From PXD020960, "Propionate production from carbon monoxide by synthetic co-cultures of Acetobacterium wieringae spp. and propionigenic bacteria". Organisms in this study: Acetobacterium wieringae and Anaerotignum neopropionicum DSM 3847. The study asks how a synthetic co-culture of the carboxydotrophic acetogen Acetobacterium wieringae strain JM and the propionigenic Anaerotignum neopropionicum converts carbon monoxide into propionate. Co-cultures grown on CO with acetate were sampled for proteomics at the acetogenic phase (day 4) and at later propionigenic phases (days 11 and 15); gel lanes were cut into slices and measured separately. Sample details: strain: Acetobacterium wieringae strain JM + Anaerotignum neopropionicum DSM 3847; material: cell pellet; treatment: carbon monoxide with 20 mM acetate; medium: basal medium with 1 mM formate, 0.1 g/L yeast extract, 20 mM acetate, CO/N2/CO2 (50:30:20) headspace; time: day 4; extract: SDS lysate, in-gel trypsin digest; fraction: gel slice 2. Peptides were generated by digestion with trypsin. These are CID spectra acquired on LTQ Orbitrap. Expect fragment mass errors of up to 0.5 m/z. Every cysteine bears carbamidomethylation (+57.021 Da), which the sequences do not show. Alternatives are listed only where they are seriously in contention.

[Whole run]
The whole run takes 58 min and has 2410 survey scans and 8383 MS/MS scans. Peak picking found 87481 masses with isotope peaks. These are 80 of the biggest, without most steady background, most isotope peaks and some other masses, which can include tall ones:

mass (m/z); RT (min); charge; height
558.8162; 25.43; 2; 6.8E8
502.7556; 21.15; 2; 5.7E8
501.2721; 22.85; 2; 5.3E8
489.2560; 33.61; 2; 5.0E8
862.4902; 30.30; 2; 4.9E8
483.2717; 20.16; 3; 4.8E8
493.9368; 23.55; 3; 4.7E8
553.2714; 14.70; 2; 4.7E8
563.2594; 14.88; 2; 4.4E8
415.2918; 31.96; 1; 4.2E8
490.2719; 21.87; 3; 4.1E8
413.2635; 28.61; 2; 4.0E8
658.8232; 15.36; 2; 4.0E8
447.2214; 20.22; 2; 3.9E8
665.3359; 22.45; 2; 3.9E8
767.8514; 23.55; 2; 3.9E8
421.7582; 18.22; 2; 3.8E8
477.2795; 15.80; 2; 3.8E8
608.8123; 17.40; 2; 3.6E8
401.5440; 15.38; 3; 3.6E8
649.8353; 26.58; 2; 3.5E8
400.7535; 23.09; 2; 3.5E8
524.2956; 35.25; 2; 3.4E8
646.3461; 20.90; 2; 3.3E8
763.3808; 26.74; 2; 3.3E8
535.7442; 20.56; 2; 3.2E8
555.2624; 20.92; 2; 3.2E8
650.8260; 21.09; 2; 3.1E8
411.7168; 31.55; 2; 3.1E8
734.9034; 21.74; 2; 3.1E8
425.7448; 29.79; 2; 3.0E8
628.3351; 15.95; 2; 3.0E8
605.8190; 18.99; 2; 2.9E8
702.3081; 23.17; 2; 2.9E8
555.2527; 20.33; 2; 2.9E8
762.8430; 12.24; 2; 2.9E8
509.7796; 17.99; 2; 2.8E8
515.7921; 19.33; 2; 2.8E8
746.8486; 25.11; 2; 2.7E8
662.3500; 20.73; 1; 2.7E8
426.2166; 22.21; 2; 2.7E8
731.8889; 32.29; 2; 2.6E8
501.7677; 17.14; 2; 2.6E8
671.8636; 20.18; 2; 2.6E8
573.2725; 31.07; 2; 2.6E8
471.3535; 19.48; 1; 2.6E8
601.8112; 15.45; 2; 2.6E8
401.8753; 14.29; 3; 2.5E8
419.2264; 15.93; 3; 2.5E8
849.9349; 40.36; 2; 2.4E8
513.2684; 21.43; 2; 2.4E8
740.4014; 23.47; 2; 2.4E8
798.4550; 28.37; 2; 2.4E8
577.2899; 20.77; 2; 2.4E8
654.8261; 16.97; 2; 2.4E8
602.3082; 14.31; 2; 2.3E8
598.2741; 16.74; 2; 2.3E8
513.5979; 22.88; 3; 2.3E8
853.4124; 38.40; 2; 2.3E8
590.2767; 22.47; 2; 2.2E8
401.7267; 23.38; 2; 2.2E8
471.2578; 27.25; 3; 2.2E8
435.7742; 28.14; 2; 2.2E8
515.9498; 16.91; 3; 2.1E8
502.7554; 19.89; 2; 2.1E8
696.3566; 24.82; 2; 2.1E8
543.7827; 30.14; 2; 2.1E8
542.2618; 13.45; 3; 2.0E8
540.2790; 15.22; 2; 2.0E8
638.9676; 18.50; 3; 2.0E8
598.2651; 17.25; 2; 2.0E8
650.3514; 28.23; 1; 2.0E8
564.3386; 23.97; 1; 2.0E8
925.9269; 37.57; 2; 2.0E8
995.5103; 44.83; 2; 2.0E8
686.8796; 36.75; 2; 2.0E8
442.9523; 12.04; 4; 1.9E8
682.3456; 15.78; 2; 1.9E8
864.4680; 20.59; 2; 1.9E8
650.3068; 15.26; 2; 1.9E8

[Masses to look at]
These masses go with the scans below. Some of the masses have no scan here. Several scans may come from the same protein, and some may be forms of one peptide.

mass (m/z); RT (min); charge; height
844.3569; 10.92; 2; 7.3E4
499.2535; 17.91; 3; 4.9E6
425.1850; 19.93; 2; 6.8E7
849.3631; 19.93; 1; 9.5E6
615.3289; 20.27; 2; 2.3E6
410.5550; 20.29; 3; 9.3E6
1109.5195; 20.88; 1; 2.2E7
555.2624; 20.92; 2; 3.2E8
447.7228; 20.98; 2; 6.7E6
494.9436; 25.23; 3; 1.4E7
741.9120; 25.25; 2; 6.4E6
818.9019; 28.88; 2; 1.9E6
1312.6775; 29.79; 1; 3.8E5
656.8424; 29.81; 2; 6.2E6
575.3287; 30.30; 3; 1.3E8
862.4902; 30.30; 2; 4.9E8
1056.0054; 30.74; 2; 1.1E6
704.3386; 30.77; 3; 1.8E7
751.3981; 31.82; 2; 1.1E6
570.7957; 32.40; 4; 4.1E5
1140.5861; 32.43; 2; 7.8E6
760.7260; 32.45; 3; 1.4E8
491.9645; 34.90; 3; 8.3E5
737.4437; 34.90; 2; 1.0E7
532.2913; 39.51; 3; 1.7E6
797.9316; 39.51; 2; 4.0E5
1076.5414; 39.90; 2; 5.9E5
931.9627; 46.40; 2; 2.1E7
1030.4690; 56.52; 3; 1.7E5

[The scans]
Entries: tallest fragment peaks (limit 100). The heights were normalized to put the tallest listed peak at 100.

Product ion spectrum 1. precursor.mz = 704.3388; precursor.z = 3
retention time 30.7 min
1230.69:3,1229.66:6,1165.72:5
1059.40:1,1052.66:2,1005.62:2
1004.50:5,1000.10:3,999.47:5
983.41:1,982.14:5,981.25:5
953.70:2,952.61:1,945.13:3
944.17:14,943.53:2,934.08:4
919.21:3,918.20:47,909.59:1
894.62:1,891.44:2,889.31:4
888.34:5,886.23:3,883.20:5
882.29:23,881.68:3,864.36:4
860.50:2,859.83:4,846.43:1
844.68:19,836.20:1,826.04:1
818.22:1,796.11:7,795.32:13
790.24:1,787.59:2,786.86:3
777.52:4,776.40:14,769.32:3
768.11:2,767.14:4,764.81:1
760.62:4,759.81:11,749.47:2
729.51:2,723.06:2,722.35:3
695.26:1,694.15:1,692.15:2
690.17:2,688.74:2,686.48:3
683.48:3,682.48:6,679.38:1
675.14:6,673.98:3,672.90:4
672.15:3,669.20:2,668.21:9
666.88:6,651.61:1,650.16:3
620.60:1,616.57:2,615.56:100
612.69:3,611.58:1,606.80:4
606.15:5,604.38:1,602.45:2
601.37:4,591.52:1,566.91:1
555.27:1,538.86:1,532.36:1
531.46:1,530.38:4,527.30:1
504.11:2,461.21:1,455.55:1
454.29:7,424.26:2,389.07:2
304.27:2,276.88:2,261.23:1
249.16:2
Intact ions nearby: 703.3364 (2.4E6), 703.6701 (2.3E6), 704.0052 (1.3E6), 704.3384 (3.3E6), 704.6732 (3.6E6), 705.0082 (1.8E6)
Candidate peptides: {"LYM[Oxidation]DEVDPKIDPFAAENK": "99%"}
Protein: Aldehyde ferredoxin oxidoreductase family protein (FXB42_01365, A0A5D0WVH4)
Assignments: 615.56 = y11++; 668.21 = b5+; 669.20 = b5+ M+1; 672.90 = y12++; 722.35 = y13++; 776.40 = y7+; 777.52 = y7+ M+1; 786.86 = y14++; 844.68 = y15++; 864.36 = b7-H2O+; 882.29 = b7+; 883.20 = b7+ M+1; 891.44 = y8+; 918.20 = y16++; 999.47 = y17++; 1004.50 = y9+; 1005.62 = y9+ M+1; 1229.66 = y11+; 1230.69 = y11+ M+1

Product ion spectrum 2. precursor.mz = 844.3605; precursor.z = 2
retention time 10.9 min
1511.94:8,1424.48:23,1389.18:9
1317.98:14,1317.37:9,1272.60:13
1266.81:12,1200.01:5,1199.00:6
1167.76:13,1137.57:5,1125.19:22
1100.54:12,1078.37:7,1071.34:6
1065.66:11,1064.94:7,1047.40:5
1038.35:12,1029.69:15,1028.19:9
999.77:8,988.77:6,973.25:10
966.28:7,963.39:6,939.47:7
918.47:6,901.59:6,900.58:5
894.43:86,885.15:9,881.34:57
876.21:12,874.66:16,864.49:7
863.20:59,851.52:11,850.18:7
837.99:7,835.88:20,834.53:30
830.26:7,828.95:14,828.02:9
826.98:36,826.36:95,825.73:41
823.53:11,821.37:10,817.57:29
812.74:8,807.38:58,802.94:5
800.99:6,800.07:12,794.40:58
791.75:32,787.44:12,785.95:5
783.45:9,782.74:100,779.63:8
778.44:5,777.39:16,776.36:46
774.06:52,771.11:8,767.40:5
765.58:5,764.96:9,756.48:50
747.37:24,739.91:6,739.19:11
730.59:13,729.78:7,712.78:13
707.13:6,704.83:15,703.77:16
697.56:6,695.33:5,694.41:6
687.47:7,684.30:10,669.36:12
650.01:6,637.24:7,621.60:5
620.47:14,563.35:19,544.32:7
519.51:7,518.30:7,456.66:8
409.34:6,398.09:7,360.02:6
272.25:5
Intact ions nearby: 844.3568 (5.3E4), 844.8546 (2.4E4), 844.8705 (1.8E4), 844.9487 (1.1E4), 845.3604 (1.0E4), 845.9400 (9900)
Candidate peptides: {"NTSLM[Oxidation]SGSSPSSNSASAS": "99%"}
Protein: Outer membrane efflux protein (CLNEO_01580, A0A136WHP3, Anaerotignum neopropionicum)
Assignments: 398.09 = b4-H2O+; 518.30 = y6-H2O+; 563.35 = b5+; 707.13 = b7+; 776.36 = b8-H2O+; 794.40 = b8+; 807.38 = y9+; 864.49 = b9-NH3+; 881.34 = b9+; 894.43 = y10+; 963.39 = y11-H2O+; 1038.35 = y12+; 1047.40 = b11-H2O+; 1065.66 = b11+; 1272.60 = y14+; 1424.48 = b15+

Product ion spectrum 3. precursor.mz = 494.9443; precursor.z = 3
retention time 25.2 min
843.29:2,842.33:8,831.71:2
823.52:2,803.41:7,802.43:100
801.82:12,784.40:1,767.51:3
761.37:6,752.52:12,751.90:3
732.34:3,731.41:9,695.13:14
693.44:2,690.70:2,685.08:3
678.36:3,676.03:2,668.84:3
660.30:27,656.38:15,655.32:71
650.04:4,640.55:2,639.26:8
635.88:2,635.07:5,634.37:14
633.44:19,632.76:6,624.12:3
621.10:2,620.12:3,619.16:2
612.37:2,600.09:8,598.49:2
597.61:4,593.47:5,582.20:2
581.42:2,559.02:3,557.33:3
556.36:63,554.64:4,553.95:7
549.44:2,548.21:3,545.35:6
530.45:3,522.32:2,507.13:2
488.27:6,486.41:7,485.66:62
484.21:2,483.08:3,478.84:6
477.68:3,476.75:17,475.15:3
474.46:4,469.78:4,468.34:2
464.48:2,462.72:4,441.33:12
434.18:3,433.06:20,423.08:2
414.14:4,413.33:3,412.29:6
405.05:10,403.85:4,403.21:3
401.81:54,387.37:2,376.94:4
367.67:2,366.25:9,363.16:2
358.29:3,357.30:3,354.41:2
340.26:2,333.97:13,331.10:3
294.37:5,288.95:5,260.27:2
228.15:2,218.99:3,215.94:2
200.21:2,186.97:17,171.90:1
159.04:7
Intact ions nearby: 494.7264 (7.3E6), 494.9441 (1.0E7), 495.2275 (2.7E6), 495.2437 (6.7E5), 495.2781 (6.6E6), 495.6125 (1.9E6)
Candidate peptides: {"GNLKPEIAN[Deamidated]VEGLK": "90%"}
Protein: a variant or close relative of Aldehyde ferredoxin oxidoreductase family protein (FXB42_01365, A0A5D0WVH4)
Assignments: 260.27 = y2+; 366.25 = y7++; 545.35 = y5+; 600.09 = y11++; 639.26 = b6+; 660.30 = y6+; 731.41 = y7+; 732.34 = y7+ M+1; 752.52 = b7+; 823.52 = b8+

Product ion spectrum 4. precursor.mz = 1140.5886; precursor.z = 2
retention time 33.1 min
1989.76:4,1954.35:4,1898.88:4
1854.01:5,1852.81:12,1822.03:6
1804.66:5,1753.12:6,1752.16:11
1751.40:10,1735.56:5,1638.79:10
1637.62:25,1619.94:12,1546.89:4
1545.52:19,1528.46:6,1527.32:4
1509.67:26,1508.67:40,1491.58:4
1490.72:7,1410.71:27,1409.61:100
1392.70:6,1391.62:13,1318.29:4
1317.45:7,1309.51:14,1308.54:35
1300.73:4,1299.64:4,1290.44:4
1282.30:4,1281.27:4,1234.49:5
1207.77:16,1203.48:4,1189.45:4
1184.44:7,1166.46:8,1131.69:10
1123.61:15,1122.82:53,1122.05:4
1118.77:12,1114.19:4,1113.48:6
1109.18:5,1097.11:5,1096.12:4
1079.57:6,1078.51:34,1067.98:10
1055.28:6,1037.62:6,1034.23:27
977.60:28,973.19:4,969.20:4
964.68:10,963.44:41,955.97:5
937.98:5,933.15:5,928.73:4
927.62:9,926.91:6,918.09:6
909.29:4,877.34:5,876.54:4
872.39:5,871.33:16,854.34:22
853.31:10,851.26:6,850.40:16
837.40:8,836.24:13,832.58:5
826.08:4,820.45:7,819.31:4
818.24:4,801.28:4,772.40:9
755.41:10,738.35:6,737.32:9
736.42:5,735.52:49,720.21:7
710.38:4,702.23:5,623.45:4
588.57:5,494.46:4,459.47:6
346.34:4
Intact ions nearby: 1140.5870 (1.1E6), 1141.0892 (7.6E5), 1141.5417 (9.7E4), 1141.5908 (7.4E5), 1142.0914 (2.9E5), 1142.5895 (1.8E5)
Candidate peptides: {"VNLTTNEVTTEDLDFELAKK": "99%"}
Protein: Aldehyde ferredoxin oxidoreductase family protein (FXB42_01365, A0A5D0WVH4)
Assignments: 735.52 = y6+; 736.42 = y6+ M+1; 772.40 = b7+; 850.40 = y7+; 851.26 = y7+ M+1; 853.31 = b8-H2O+; 854.34 = b8-NH3+; 871.33 = b8+; 872.39 = b8+ M+1; 926.91 = y16++; 963.44 = y8+; 977.60 = y17++; 1034.23 = y18++; 1078.51 = y9+; 1079.57 = y9+ M+1; 1131.69 = precursor-H2O++; 1184.44 = b11-H2O+; 1189.45 = y10-H2O+; 1299.64 = b12-H2O+; 1300.73 = b12-H2O+ M+1; 1308.54 = y11+; 1309.51 = y11+ M+1; 1317.45 = b12+; 1318.29 = b12+ M+1; 1391.62 = y12-H2O+; 1392.70 = y12-H2O+ M+1; 1409.61 = y12+; 1410.71 = y12+ M+1; 1490.72 = y13-H2O+; 1508.67 = y13+; 1509.67 = y13+ M+1; 1545.52 = b14+; 1637.62 = y14+; 1638.79 = y14+ M+1; 1804.66 = b16-NH3+; 1852.81 = y16+; 1854.01 = y16+ M+1

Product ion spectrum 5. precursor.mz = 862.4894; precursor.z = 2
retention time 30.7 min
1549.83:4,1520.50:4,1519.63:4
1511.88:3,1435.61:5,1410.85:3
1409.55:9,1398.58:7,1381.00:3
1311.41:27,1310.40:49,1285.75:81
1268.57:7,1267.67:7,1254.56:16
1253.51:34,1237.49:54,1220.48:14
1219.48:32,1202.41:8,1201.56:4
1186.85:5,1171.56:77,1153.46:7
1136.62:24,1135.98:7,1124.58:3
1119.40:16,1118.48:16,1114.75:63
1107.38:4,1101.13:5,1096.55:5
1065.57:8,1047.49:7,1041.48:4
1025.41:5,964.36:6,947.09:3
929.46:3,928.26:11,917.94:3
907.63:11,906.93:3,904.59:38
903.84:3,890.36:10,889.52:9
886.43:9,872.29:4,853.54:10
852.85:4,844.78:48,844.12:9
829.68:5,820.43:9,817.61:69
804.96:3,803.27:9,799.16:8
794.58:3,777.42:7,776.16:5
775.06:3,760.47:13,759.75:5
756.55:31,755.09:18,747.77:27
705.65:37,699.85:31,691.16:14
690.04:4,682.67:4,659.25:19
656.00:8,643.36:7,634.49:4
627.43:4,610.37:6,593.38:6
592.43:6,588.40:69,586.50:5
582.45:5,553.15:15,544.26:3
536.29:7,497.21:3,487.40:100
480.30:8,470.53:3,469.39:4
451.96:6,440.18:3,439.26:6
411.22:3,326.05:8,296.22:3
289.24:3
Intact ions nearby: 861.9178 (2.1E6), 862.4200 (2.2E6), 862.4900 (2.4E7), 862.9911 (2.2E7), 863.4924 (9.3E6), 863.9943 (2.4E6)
Candidate peptides: {"IVIINGPLSGTATPTGGR": "99%"}
Protein: Aldehyde ferredoxin oxidoreductase family protein (FXB42_01365, A0A5D0WVH4)
Assignments: 289.24 = y3+; 326.05 = b3+; 439.26 = b4+; 469.39 = y5-H2O+; 487.40 = y5+; 536.29 = b5-NH3+; 582.45 = a6+; 588.40 = y6+; 592.43 = b6-H2O+; 593.38 = b6-NH3+; 610.37 = b6+; 659.25 = y7+; 691.16 = y15-H2O++; 699.85 = y15++; 747.77 = y16-H2O++; 756.55 = y16++; 760.47 = y8+; 817.61 = y9+; 820.43 = b8+; 853.54 = precursor-H2O++; 886.43 = y10-H2O+; 889.52 = b9-H2O+; 904.59 = y10+; 907.63 = b9+; 1065.57 = b11+; 1114.75 = y12+; 1136.62 = b12+; 1171.56 = y13+; 1267.67 = y14-H2O+; 1285.75 = y14+; 1511.88 = y16+; 1549.83 = b17+

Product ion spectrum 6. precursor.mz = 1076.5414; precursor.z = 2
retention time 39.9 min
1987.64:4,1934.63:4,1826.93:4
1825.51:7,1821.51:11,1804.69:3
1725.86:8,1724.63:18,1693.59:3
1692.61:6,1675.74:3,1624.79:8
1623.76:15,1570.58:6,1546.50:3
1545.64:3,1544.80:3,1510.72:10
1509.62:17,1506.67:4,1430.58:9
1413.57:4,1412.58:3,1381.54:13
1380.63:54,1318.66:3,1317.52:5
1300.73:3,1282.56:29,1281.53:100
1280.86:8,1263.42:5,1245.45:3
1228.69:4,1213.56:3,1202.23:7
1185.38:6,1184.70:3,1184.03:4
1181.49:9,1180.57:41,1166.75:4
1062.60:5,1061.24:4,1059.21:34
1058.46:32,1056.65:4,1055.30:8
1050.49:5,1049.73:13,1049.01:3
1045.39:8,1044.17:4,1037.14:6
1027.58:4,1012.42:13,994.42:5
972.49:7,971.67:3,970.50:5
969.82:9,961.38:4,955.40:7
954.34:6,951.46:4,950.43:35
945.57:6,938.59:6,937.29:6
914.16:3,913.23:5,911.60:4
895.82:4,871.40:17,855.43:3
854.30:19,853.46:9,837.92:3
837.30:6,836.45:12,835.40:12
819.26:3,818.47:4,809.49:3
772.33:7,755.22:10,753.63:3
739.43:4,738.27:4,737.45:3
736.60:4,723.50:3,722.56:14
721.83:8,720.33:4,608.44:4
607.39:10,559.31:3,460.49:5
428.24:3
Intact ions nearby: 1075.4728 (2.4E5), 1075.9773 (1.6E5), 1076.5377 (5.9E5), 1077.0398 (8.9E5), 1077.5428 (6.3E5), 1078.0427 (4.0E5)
Against scan 4, this peptide measures about 128.09 Da lighter. Recurring here: that scan's b7+, b8+, b12+ and b14+. Shifted by that mass: that scan's y6+ to 607.39 (y5+ here), y8+ to 835.40 (y7+ here), y9+ to 950.43 (y8+ here), y11+ to 1180.57 (y10+ here), y12+ to 1281.53 (y11+ here).
Candidate peptides: {"VNLTTNEVTTEDLDFELAK": "99%"}
Protein: Aldehyde ferredoxin oxidoreductase family protein (FXB42_01365, A0A5D0WVH4)
Assignments: 428.24 = b4+; 607.39 = y5+; 608.44 = y5+ M+1; 755.22 = b7-NH3+ or y13++; 772.33 = b7+; 818.47 = y7-NH3+; 835.40 = y7+; 853.46 = b8-H2O+; 854.30 = b8-NH3+; 855.43 = b8-NH3+ M+1; 871.40 = b8+; 950.43 = y8+; 951.46 = y8+ M+1; 955.40 = b9-NH3+; 969.82 = y17++; 972.49 = b9+; 1180.57 = y10+; 1181.49 = y10+ M+1; 1281.53 = y11+; 1282.56 = y11+ M+1; 1317.52 = b12+; 1318.66 = b12+ M+1; 1380.63 = y12+; 1381.54 = y12+ M+1; 1412.58 = b13-H2O+; 1413.57 = b13-NH3+; 1430.58 = b13+; 1509.62 = y13+; 1510.72 = y13+ M+1; 1545.64 = b14+; 1546.50 = b14+ M+1; 1623.76 = y14+; 1624.79 = y14+ M+1; 1675.74 = b15-NH3+; 1692.61 = b15+; 1693.59 = b15+ M+1; 1724.63 = y15+; 1804.69 = b16-NH3+

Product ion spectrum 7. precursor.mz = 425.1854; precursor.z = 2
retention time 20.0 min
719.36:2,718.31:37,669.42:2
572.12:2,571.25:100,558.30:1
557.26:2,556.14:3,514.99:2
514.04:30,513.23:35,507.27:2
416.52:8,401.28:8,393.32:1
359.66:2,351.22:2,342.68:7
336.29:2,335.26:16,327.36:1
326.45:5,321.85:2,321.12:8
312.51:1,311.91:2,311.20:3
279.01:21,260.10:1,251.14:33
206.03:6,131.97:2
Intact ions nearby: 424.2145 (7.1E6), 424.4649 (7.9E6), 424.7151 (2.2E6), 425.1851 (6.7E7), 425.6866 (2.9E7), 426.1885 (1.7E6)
Candidate peptides: {"MFGYM[Oxidation]GK": "99%"}
Protein: Aldehyde ferredoxin oxidoreductase family protein (FXB42_01365, A0A5D0WVH4)
Assignments: 251.14 = a2+; 279.01 = b2+; 571.25 = y5+; 572.12 = y5+ M+1; 718.31 = y6+; 719.36 = y6+ M+1

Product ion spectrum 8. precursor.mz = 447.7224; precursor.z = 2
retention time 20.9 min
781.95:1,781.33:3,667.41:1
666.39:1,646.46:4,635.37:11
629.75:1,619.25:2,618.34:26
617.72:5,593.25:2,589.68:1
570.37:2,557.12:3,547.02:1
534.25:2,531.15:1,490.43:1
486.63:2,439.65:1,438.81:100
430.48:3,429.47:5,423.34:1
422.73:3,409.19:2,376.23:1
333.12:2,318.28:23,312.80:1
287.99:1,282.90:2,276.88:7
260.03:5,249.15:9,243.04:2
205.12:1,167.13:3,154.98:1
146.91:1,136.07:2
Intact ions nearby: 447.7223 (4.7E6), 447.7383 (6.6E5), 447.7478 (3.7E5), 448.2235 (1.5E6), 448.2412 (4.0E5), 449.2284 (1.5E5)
Candidate peptides: no peptide assigned

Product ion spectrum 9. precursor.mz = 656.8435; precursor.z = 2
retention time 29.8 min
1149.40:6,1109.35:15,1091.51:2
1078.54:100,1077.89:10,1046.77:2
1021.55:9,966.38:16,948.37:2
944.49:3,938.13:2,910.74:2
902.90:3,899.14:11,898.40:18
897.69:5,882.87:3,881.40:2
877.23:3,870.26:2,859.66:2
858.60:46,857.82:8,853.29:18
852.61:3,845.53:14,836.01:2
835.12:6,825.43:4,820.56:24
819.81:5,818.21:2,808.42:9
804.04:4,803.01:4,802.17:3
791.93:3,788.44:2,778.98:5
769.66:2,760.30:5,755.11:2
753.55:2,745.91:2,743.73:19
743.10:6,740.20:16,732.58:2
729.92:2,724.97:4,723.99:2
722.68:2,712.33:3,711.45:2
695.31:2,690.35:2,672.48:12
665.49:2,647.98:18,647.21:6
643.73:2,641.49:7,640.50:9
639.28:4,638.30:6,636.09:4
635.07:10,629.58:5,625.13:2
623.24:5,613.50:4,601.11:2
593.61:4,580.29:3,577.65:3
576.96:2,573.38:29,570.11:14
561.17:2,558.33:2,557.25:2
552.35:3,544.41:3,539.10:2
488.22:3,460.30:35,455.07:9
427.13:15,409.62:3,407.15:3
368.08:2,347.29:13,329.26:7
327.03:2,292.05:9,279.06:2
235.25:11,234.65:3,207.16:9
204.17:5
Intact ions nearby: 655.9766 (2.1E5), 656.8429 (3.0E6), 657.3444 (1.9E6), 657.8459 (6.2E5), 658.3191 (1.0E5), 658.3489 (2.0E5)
Candidate peptides: {"YAGYDAIIIEGK": "99%"}
Protein: a variant or close relative of Aldehyde ferredoxin oxidoreductase family protein (FXB42_01365, A0A5D0WVH4)
Assignments: 204.17 = y2+; 207.16 = a2+; 235.25 = b2+; 292.05 = b3+; 427.13 = a4+; 455.07 = b4+; 570.11 = b5+; 623.24 = b6-H2O+; 647.98 = precursor-H2O++; 672.48 = y6+; 858.60 = y8+; 859.66 = y8+ M+1; 1021.55 = y9+; 1078.54 = y10+; 1091.51 = b10-H2O+; 1109.35 = b10+

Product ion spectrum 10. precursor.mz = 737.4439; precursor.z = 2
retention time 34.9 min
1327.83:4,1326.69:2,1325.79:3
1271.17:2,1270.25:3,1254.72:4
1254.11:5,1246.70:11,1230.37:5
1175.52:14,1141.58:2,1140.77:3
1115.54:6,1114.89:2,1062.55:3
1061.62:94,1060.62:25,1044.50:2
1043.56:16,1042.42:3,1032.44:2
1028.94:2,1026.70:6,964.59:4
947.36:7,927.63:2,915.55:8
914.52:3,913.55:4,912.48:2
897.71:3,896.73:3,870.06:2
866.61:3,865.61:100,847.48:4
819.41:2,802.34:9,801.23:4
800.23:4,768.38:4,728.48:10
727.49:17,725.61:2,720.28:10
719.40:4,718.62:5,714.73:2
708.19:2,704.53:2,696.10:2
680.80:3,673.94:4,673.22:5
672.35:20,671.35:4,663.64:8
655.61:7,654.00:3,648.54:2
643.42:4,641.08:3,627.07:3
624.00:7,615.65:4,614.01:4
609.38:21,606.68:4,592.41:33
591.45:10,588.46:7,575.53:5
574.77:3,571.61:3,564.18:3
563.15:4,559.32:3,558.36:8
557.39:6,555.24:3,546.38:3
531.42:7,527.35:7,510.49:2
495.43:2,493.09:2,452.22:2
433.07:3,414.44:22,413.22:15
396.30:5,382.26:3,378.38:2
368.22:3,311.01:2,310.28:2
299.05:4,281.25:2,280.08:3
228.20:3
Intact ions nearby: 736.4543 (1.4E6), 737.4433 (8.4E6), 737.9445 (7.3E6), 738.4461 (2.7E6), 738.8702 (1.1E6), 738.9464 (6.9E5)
Candidate peptides: {"LNANPVPIQLPIGK": "99%"}
Protein: Elongation factor G (fusA_2, A0A1F2PEN7)
Assignments: 228.20 = b2+; 413.22 = b4+; 414.44 = y4+; 493.09 = b5-NH3+; 527.35 = y5+; 591.45 = b6-H2O+; 592.41 = b6-NH3+; 609.38 = b6+; 655.61 = y6+; 802.34 = b8-NH3+; 819.41 = b8+; 865.61 = y8+; 866.61 = y8+ M+1; 964.59 = y9+; 1043.56 = b10-NH3+; 1060.62 = b10+; 1061.62 = y10+; 1062.55 = y10+ M+1; 1175.52 = y11+; 1246.70 = y12+; 1327.83 = b13+

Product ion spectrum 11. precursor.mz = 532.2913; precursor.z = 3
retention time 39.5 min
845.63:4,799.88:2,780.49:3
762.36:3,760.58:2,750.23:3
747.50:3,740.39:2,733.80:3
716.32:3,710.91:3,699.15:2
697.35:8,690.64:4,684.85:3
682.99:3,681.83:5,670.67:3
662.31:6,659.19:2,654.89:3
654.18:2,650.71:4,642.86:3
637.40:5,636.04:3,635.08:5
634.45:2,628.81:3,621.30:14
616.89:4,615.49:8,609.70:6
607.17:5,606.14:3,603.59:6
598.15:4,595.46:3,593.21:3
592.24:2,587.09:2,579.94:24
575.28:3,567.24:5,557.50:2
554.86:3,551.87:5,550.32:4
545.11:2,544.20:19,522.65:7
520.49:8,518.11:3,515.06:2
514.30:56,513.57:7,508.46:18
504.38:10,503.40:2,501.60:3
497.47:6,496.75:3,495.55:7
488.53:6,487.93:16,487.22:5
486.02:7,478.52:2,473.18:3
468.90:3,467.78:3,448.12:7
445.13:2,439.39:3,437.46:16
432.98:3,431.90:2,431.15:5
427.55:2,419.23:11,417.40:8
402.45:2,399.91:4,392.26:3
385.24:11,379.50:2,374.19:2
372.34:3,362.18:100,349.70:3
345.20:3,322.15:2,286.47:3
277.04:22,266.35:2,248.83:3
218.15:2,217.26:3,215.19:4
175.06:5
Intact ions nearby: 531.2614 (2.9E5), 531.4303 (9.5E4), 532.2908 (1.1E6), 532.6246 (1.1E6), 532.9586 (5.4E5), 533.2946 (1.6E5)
Candidate peptides: {"HLGLVPVEEIADFR": "99%"}
Protein: Cobyrinate a,c-diamide synthase (cbiA, A0ABY6HIR4)
Assignments: 419.23 = y3-H2O+; 437.46 = y3+; 487.93 = b9++; 508.46 = y4+; 520.49 = b5+; 579.94 = b11++; 621.30 = y5+; 845.63 = b8+

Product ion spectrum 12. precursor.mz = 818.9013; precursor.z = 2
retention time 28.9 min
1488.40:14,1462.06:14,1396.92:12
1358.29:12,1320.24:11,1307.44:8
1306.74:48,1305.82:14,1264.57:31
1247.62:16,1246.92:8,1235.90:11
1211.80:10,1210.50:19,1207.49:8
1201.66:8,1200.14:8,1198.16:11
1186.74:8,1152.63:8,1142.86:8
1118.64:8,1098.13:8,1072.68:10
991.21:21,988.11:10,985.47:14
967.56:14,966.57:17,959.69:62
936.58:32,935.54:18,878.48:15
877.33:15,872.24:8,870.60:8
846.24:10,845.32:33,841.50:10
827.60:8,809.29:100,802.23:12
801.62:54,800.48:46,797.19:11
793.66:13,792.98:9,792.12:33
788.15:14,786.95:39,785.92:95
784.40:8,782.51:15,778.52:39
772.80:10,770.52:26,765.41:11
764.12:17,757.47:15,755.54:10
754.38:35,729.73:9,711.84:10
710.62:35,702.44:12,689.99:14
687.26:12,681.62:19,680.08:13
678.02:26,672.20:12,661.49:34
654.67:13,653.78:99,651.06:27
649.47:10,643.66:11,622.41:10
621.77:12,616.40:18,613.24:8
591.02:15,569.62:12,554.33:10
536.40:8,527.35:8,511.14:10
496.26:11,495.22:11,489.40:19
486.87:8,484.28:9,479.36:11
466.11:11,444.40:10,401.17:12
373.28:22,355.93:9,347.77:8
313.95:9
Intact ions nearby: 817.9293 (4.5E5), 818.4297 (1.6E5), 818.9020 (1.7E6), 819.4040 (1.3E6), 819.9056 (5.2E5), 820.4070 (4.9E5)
Candidate peptides: {"GYETNINPVFETPR": "90%"}
Protein: Formate dehydrogenase subunit alpha (fdhF, A0A1F2PKE7)
Assignments: 373.28 = y3+; 792.12 = b7+; 792.98 = b7+ M+1; 845.32 = y7+; 846.24 = y7+ M+1; 872.24 = b8-NH3+; 959.69 = y8+; 1072.68 = y9+; 1186.74 = y10+; 1264.57 = b11+

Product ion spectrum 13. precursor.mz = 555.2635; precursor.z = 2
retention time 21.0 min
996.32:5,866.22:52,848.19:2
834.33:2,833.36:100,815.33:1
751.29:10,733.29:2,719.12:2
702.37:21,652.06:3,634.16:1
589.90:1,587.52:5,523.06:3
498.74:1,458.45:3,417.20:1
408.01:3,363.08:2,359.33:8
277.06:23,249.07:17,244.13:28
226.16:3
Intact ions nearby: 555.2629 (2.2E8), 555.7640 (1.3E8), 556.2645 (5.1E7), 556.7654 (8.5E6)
Candidate peptides: {"LYMDEVDPK": "99%"}
Protein: Aldehyde ferredoxin oxidoreductase family protein (FXB42_01365, A0A5D0WVH4)
Assignments: 226.16 = y2-H2O+; 244.13 = y2+; 249.07 = a2+; 277.06 = b2+; 359.33 = y3+; 458.45 = y4+; 523.06 = b4+; 652.06 = b5+; 702.37 = y6+; 733.29 = b6-H2O+; 751.29 = b6+; 815.33 = y7-H2O+; 833.36 = y7+; 834.33 = y7+ M+1; 848.19 = b7-H2O+; 866.22 = b7+; 996.32 = y8+

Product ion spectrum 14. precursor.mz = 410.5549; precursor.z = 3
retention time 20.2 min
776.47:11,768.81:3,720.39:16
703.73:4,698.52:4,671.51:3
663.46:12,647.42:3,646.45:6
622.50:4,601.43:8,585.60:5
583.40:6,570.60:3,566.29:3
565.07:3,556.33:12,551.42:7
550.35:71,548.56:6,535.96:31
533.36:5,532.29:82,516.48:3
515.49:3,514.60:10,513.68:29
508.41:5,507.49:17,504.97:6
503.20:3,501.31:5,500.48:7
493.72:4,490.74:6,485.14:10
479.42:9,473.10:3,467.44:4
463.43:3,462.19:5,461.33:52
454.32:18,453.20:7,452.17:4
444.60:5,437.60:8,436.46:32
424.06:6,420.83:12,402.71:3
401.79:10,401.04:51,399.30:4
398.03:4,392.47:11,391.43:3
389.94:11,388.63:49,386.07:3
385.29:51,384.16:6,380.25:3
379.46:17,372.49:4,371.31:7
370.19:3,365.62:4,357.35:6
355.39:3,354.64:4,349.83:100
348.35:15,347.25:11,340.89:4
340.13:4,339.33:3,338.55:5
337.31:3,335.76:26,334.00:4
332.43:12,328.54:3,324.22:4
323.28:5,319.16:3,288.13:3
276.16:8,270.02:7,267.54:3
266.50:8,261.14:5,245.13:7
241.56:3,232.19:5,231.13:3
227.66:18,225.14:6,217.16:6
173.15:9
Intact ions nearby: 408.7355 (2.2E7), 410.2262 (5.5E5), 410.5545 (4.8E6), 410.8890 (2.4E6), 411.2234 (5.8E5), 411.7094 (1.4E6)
Candidate peptides: {"PKIDPFAAENK": "99%"}
Protein: Aldehyde ferredoxin oxidoreductase family protein (FXB42_01365, A0A5D0WVH4)
Assignments: 227.66 = b4++; 261.14 = y2+; 349.83 = b6++; 385.29 = b7++; 388.63 = y7++; 420.83 = b8++; 454.32 = b4+; 461.33 = y4+; 462.19 = y4+ M+1; 532.29 = y5+; 698.52 = b6+; 776.47 = y7+

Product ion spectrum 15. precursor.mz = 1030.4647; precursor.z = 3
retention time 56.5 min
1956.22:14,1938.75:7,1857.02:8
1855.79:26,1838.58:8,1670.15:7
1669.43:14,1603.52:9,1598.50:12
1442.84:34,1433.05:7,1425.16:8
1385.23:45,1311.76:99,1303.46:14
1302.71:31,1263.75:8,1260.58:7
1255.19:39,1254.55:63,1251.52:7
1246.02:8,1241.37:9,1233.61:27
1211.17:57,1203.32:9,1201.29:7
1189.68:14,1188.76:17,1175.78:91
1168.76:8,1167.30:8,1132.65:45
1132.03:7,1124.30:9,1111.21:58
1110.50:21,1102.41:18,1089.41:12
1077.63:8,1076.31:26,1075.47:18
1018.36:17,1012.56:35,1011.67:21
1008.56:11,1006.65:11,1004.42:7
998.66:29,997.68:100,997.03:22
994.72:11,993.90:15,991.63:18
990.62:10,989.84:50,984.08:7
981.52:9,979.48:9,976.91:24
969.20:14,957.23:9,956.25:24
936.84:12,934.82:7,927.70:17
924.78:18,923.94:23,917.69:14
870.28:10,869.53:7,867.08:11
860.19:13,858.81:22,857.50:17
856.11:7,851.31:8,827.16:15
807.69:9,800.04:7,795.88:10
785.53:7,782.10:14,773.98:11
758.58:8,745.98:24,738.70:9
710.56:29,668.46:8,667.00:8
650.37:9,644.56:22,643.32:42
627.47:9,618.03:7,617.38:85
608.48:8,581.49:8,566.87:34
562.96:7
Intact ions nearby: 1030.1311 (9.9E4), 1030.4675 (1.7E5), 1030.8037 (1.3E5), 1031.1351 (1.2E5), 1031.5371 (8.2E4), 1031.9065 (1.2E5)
Candidate peptides: {"GFDFNSAEEIMDEIASVTPSYTGVSHER at M+1": "99%"}
Protein: Formate dehydrogenase subunit alpha (fdhF, A0A1F2PKE7)
Assignments: 566.87 = y10++; 581.49 = b5+; 627.47 = y5+; 650.37 = b6-H2O+; 667.00 = y12++; 668.46 = b6+; 710.56 = y13++; 745.98 = y14++; 785.53 = y7+; 800.04 = b14++; 851.31 = b8-NH3+; 867.08 = y16++; 989.84 = y18++; 997.68 = b9+; 998.66 = b9+ M+1; 1110.50 = b10+; 1111.21 = y20++; 1132.65 = y10+; 1175.78 = y21++; 1203.32 = b22++; 1211.17 = y22++; 1233.61 = y11+; 1241.37 = b11+; 1254.55 = y23++; 1302.71 = y24-H2O++; 1311.76 = y24++; 1385.23 = y25++; 1442.84 = y26++; 1855.79 = b17+

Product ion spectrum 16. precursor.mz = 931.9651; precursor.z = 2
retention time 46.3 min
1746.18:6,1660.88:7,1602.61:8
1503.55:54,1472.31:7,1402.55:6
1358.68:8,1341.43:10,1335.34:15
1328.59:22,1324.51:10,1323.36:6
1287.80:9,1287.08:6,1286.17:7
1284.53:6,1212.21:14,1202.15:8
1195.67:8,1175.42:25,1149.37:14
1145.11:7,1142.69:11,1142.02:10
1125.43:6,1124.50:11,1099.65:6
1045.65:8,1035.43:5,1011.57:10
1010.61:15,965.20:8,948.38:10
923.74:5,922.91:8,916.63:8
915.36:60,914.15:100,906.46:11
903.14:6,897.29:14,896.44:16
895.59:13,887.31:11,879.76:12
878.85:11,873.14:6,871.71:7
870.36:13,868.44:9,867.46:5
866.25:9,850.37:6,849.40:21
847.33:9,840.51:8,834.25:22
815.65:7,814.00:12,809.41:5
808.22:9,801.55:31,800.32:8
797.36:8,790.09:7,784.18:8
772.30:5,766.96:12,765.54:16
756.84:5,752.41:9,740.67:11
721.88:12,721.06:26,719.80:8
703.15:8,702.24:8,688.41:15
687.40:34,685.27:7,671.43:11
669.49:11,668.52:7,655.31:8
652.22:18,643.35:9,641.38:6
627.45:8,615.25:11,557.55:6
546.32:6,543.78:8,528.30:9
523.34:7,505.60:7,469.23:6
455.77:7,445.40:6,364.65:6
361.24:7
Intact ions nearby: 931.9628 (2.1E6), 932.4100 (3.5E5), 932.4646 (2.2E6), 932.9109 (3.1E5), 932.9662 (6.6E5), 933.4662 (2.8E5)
Candidate peptides: no confident match

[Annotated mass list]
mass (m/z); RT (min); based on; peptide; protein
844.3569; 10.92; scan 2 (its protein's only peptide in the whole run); NTSLM[Oxidation]SGSSPSSNSASAS; Outer membrane efflux protein (A0A136WHP3) (rests on one peptide)
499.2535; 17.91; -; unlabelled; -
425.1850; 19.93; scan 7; MFGYM[Oxidation]GK; Aldehyde ferredoxin oxidoreductase family protein (A0A5D0WVH4)
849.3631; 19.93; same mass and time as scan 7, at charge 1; MFGYM[Oxidation]GK; Aldehyde ferredoxin oxidoreductase family protein (A0A5D0WVH4)
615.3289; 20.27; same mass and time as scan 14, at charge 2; PKIDPFAAENK; Aldehyde ferredoxin oxidoreductase family protein (A0A5D0WVH4)
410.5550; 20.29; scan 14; PKIDPFAAENK; Aldehyde ferredoxin oxidoreductase family protein (A0A5D0WVH4)
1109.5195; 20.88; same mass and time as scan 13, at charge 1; LYMDEVDPK; Aldehyde ferredoxin oxidoreductase family protein (A0A5D0WVH4)
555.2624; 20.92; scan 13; LYMDEVDPK; Aldehyde ferredoxin oxidoreductase family protein (A0A5D0WVH4)
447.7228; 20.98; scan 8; unlabelled; -
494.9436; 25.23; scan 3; GNLKPEIAN[Deamidated]VEGLK; a variant or close relative of Aldehyde ferredoxin oxidoreductase family protein (A0A5D0WVH4)
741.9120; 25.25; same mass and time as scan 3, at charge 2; GNLKPEIAN[Deamidated]VEGLK; a variant or close relative of Aldehyde ferredoxin oxidoreductase family protein (A0A5D0WVH4)
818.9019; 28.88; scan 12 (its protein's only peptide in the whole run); GYETNINPVFETPR; fdhF (rests on one peptide)
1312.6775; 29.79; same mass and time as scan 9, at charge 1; YAGYDAIIIEGK; a variant or close relative of Aldehyde ferredoxin oxidoreductase family protein (A0A5D0WVH4)
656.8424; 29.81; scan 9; YAGYDAIIIEGK; a variant or close relative of Aldehyde ferredoxin oxidoreductase family protein (A0A5D0WVH4)
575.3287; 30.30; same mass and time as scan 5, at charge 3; IVIINGPLSGTATPTGGR; Aldehyde ferredoxin oxidoreductase family protein (A0A5D0WVH4)
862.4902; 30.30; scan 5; IVIINGPLSGTATPTGGR; Aldehyde ferredoxin oxidoreductase family protein (A0A5D0WVH4)
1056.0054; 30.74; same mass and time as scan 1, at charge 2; LYM[Oxidation]DEVDPKIDPFAAENK; Aldehyde ferredoxin oxidoreductase family protein (A0A5D0WVH4)
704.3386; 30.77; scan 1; LYM[Oxidation]DEVDPKIDPFAAENK; Aldehyde ferredoxin oxidoreductase family protein (A0A5D0WVH4)
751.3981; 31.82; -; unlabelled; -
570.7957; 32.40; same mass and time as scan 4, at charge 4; VNLTTNEVTTEDLDFELAKK; Aldehyde ferredoxin oxidoreductase family protein (A0A5D0WVH4)
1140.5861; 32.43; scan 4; VNLTTNEVTTEDLDFELAKK; Aldehyde ferredoxin oxidoreductase family protein (A0A5D0WVH4)
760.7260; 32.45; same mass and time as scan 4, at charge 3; VNLTTNEVTTEDLDFELAKK; Aldehyde ferredoxin oxidoreductase family protein (A0A5D0WVH4)
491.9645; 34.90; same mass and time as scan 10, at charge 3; LNANPVPIQLPIGK; Elongation factor G (A0A1F2PEN7)
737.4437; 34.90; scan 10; LNANPVPIQLPIGK; Elongation factor G (A0A1F2PEN7)
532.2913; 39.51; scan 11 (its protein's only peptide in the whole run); HLGLVPVEEIADFR; cbiA (rests on one peptide)
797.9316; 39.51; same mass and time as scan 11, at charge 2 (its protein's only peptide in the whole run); HLGLVPVEEIADFR; cbiA (rests on one peptide)
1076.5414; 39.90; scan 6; VNLTTNEVTTEDLDFELAK; Aldehyde ferredoxin oxidoreductase family protein (A0A5D0WVH4)
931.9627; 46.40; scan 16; unlabelled; -
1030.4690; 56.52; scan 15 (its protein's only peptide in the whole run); GFDFNSAEEIMDEIASVTPSYTGVSHER at M+1; fdhF (rests on one peptide)

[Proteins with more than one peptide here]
- Scans 1, 3, 4, 5, 6, 7, 9, 13 and 14: 9 peptides of Aldehyde ferredoxin oxidoreductase family protein (FXB42_01365, A0A5D0WVH4) or of its close relatives.
- Scans 12 and 15: 2 peptides of Formate dehydrogenase subunit alpha (fdhF, A0A1F2PKE7). These scans cover residues 174-187 and 701-728 of its 891 residues.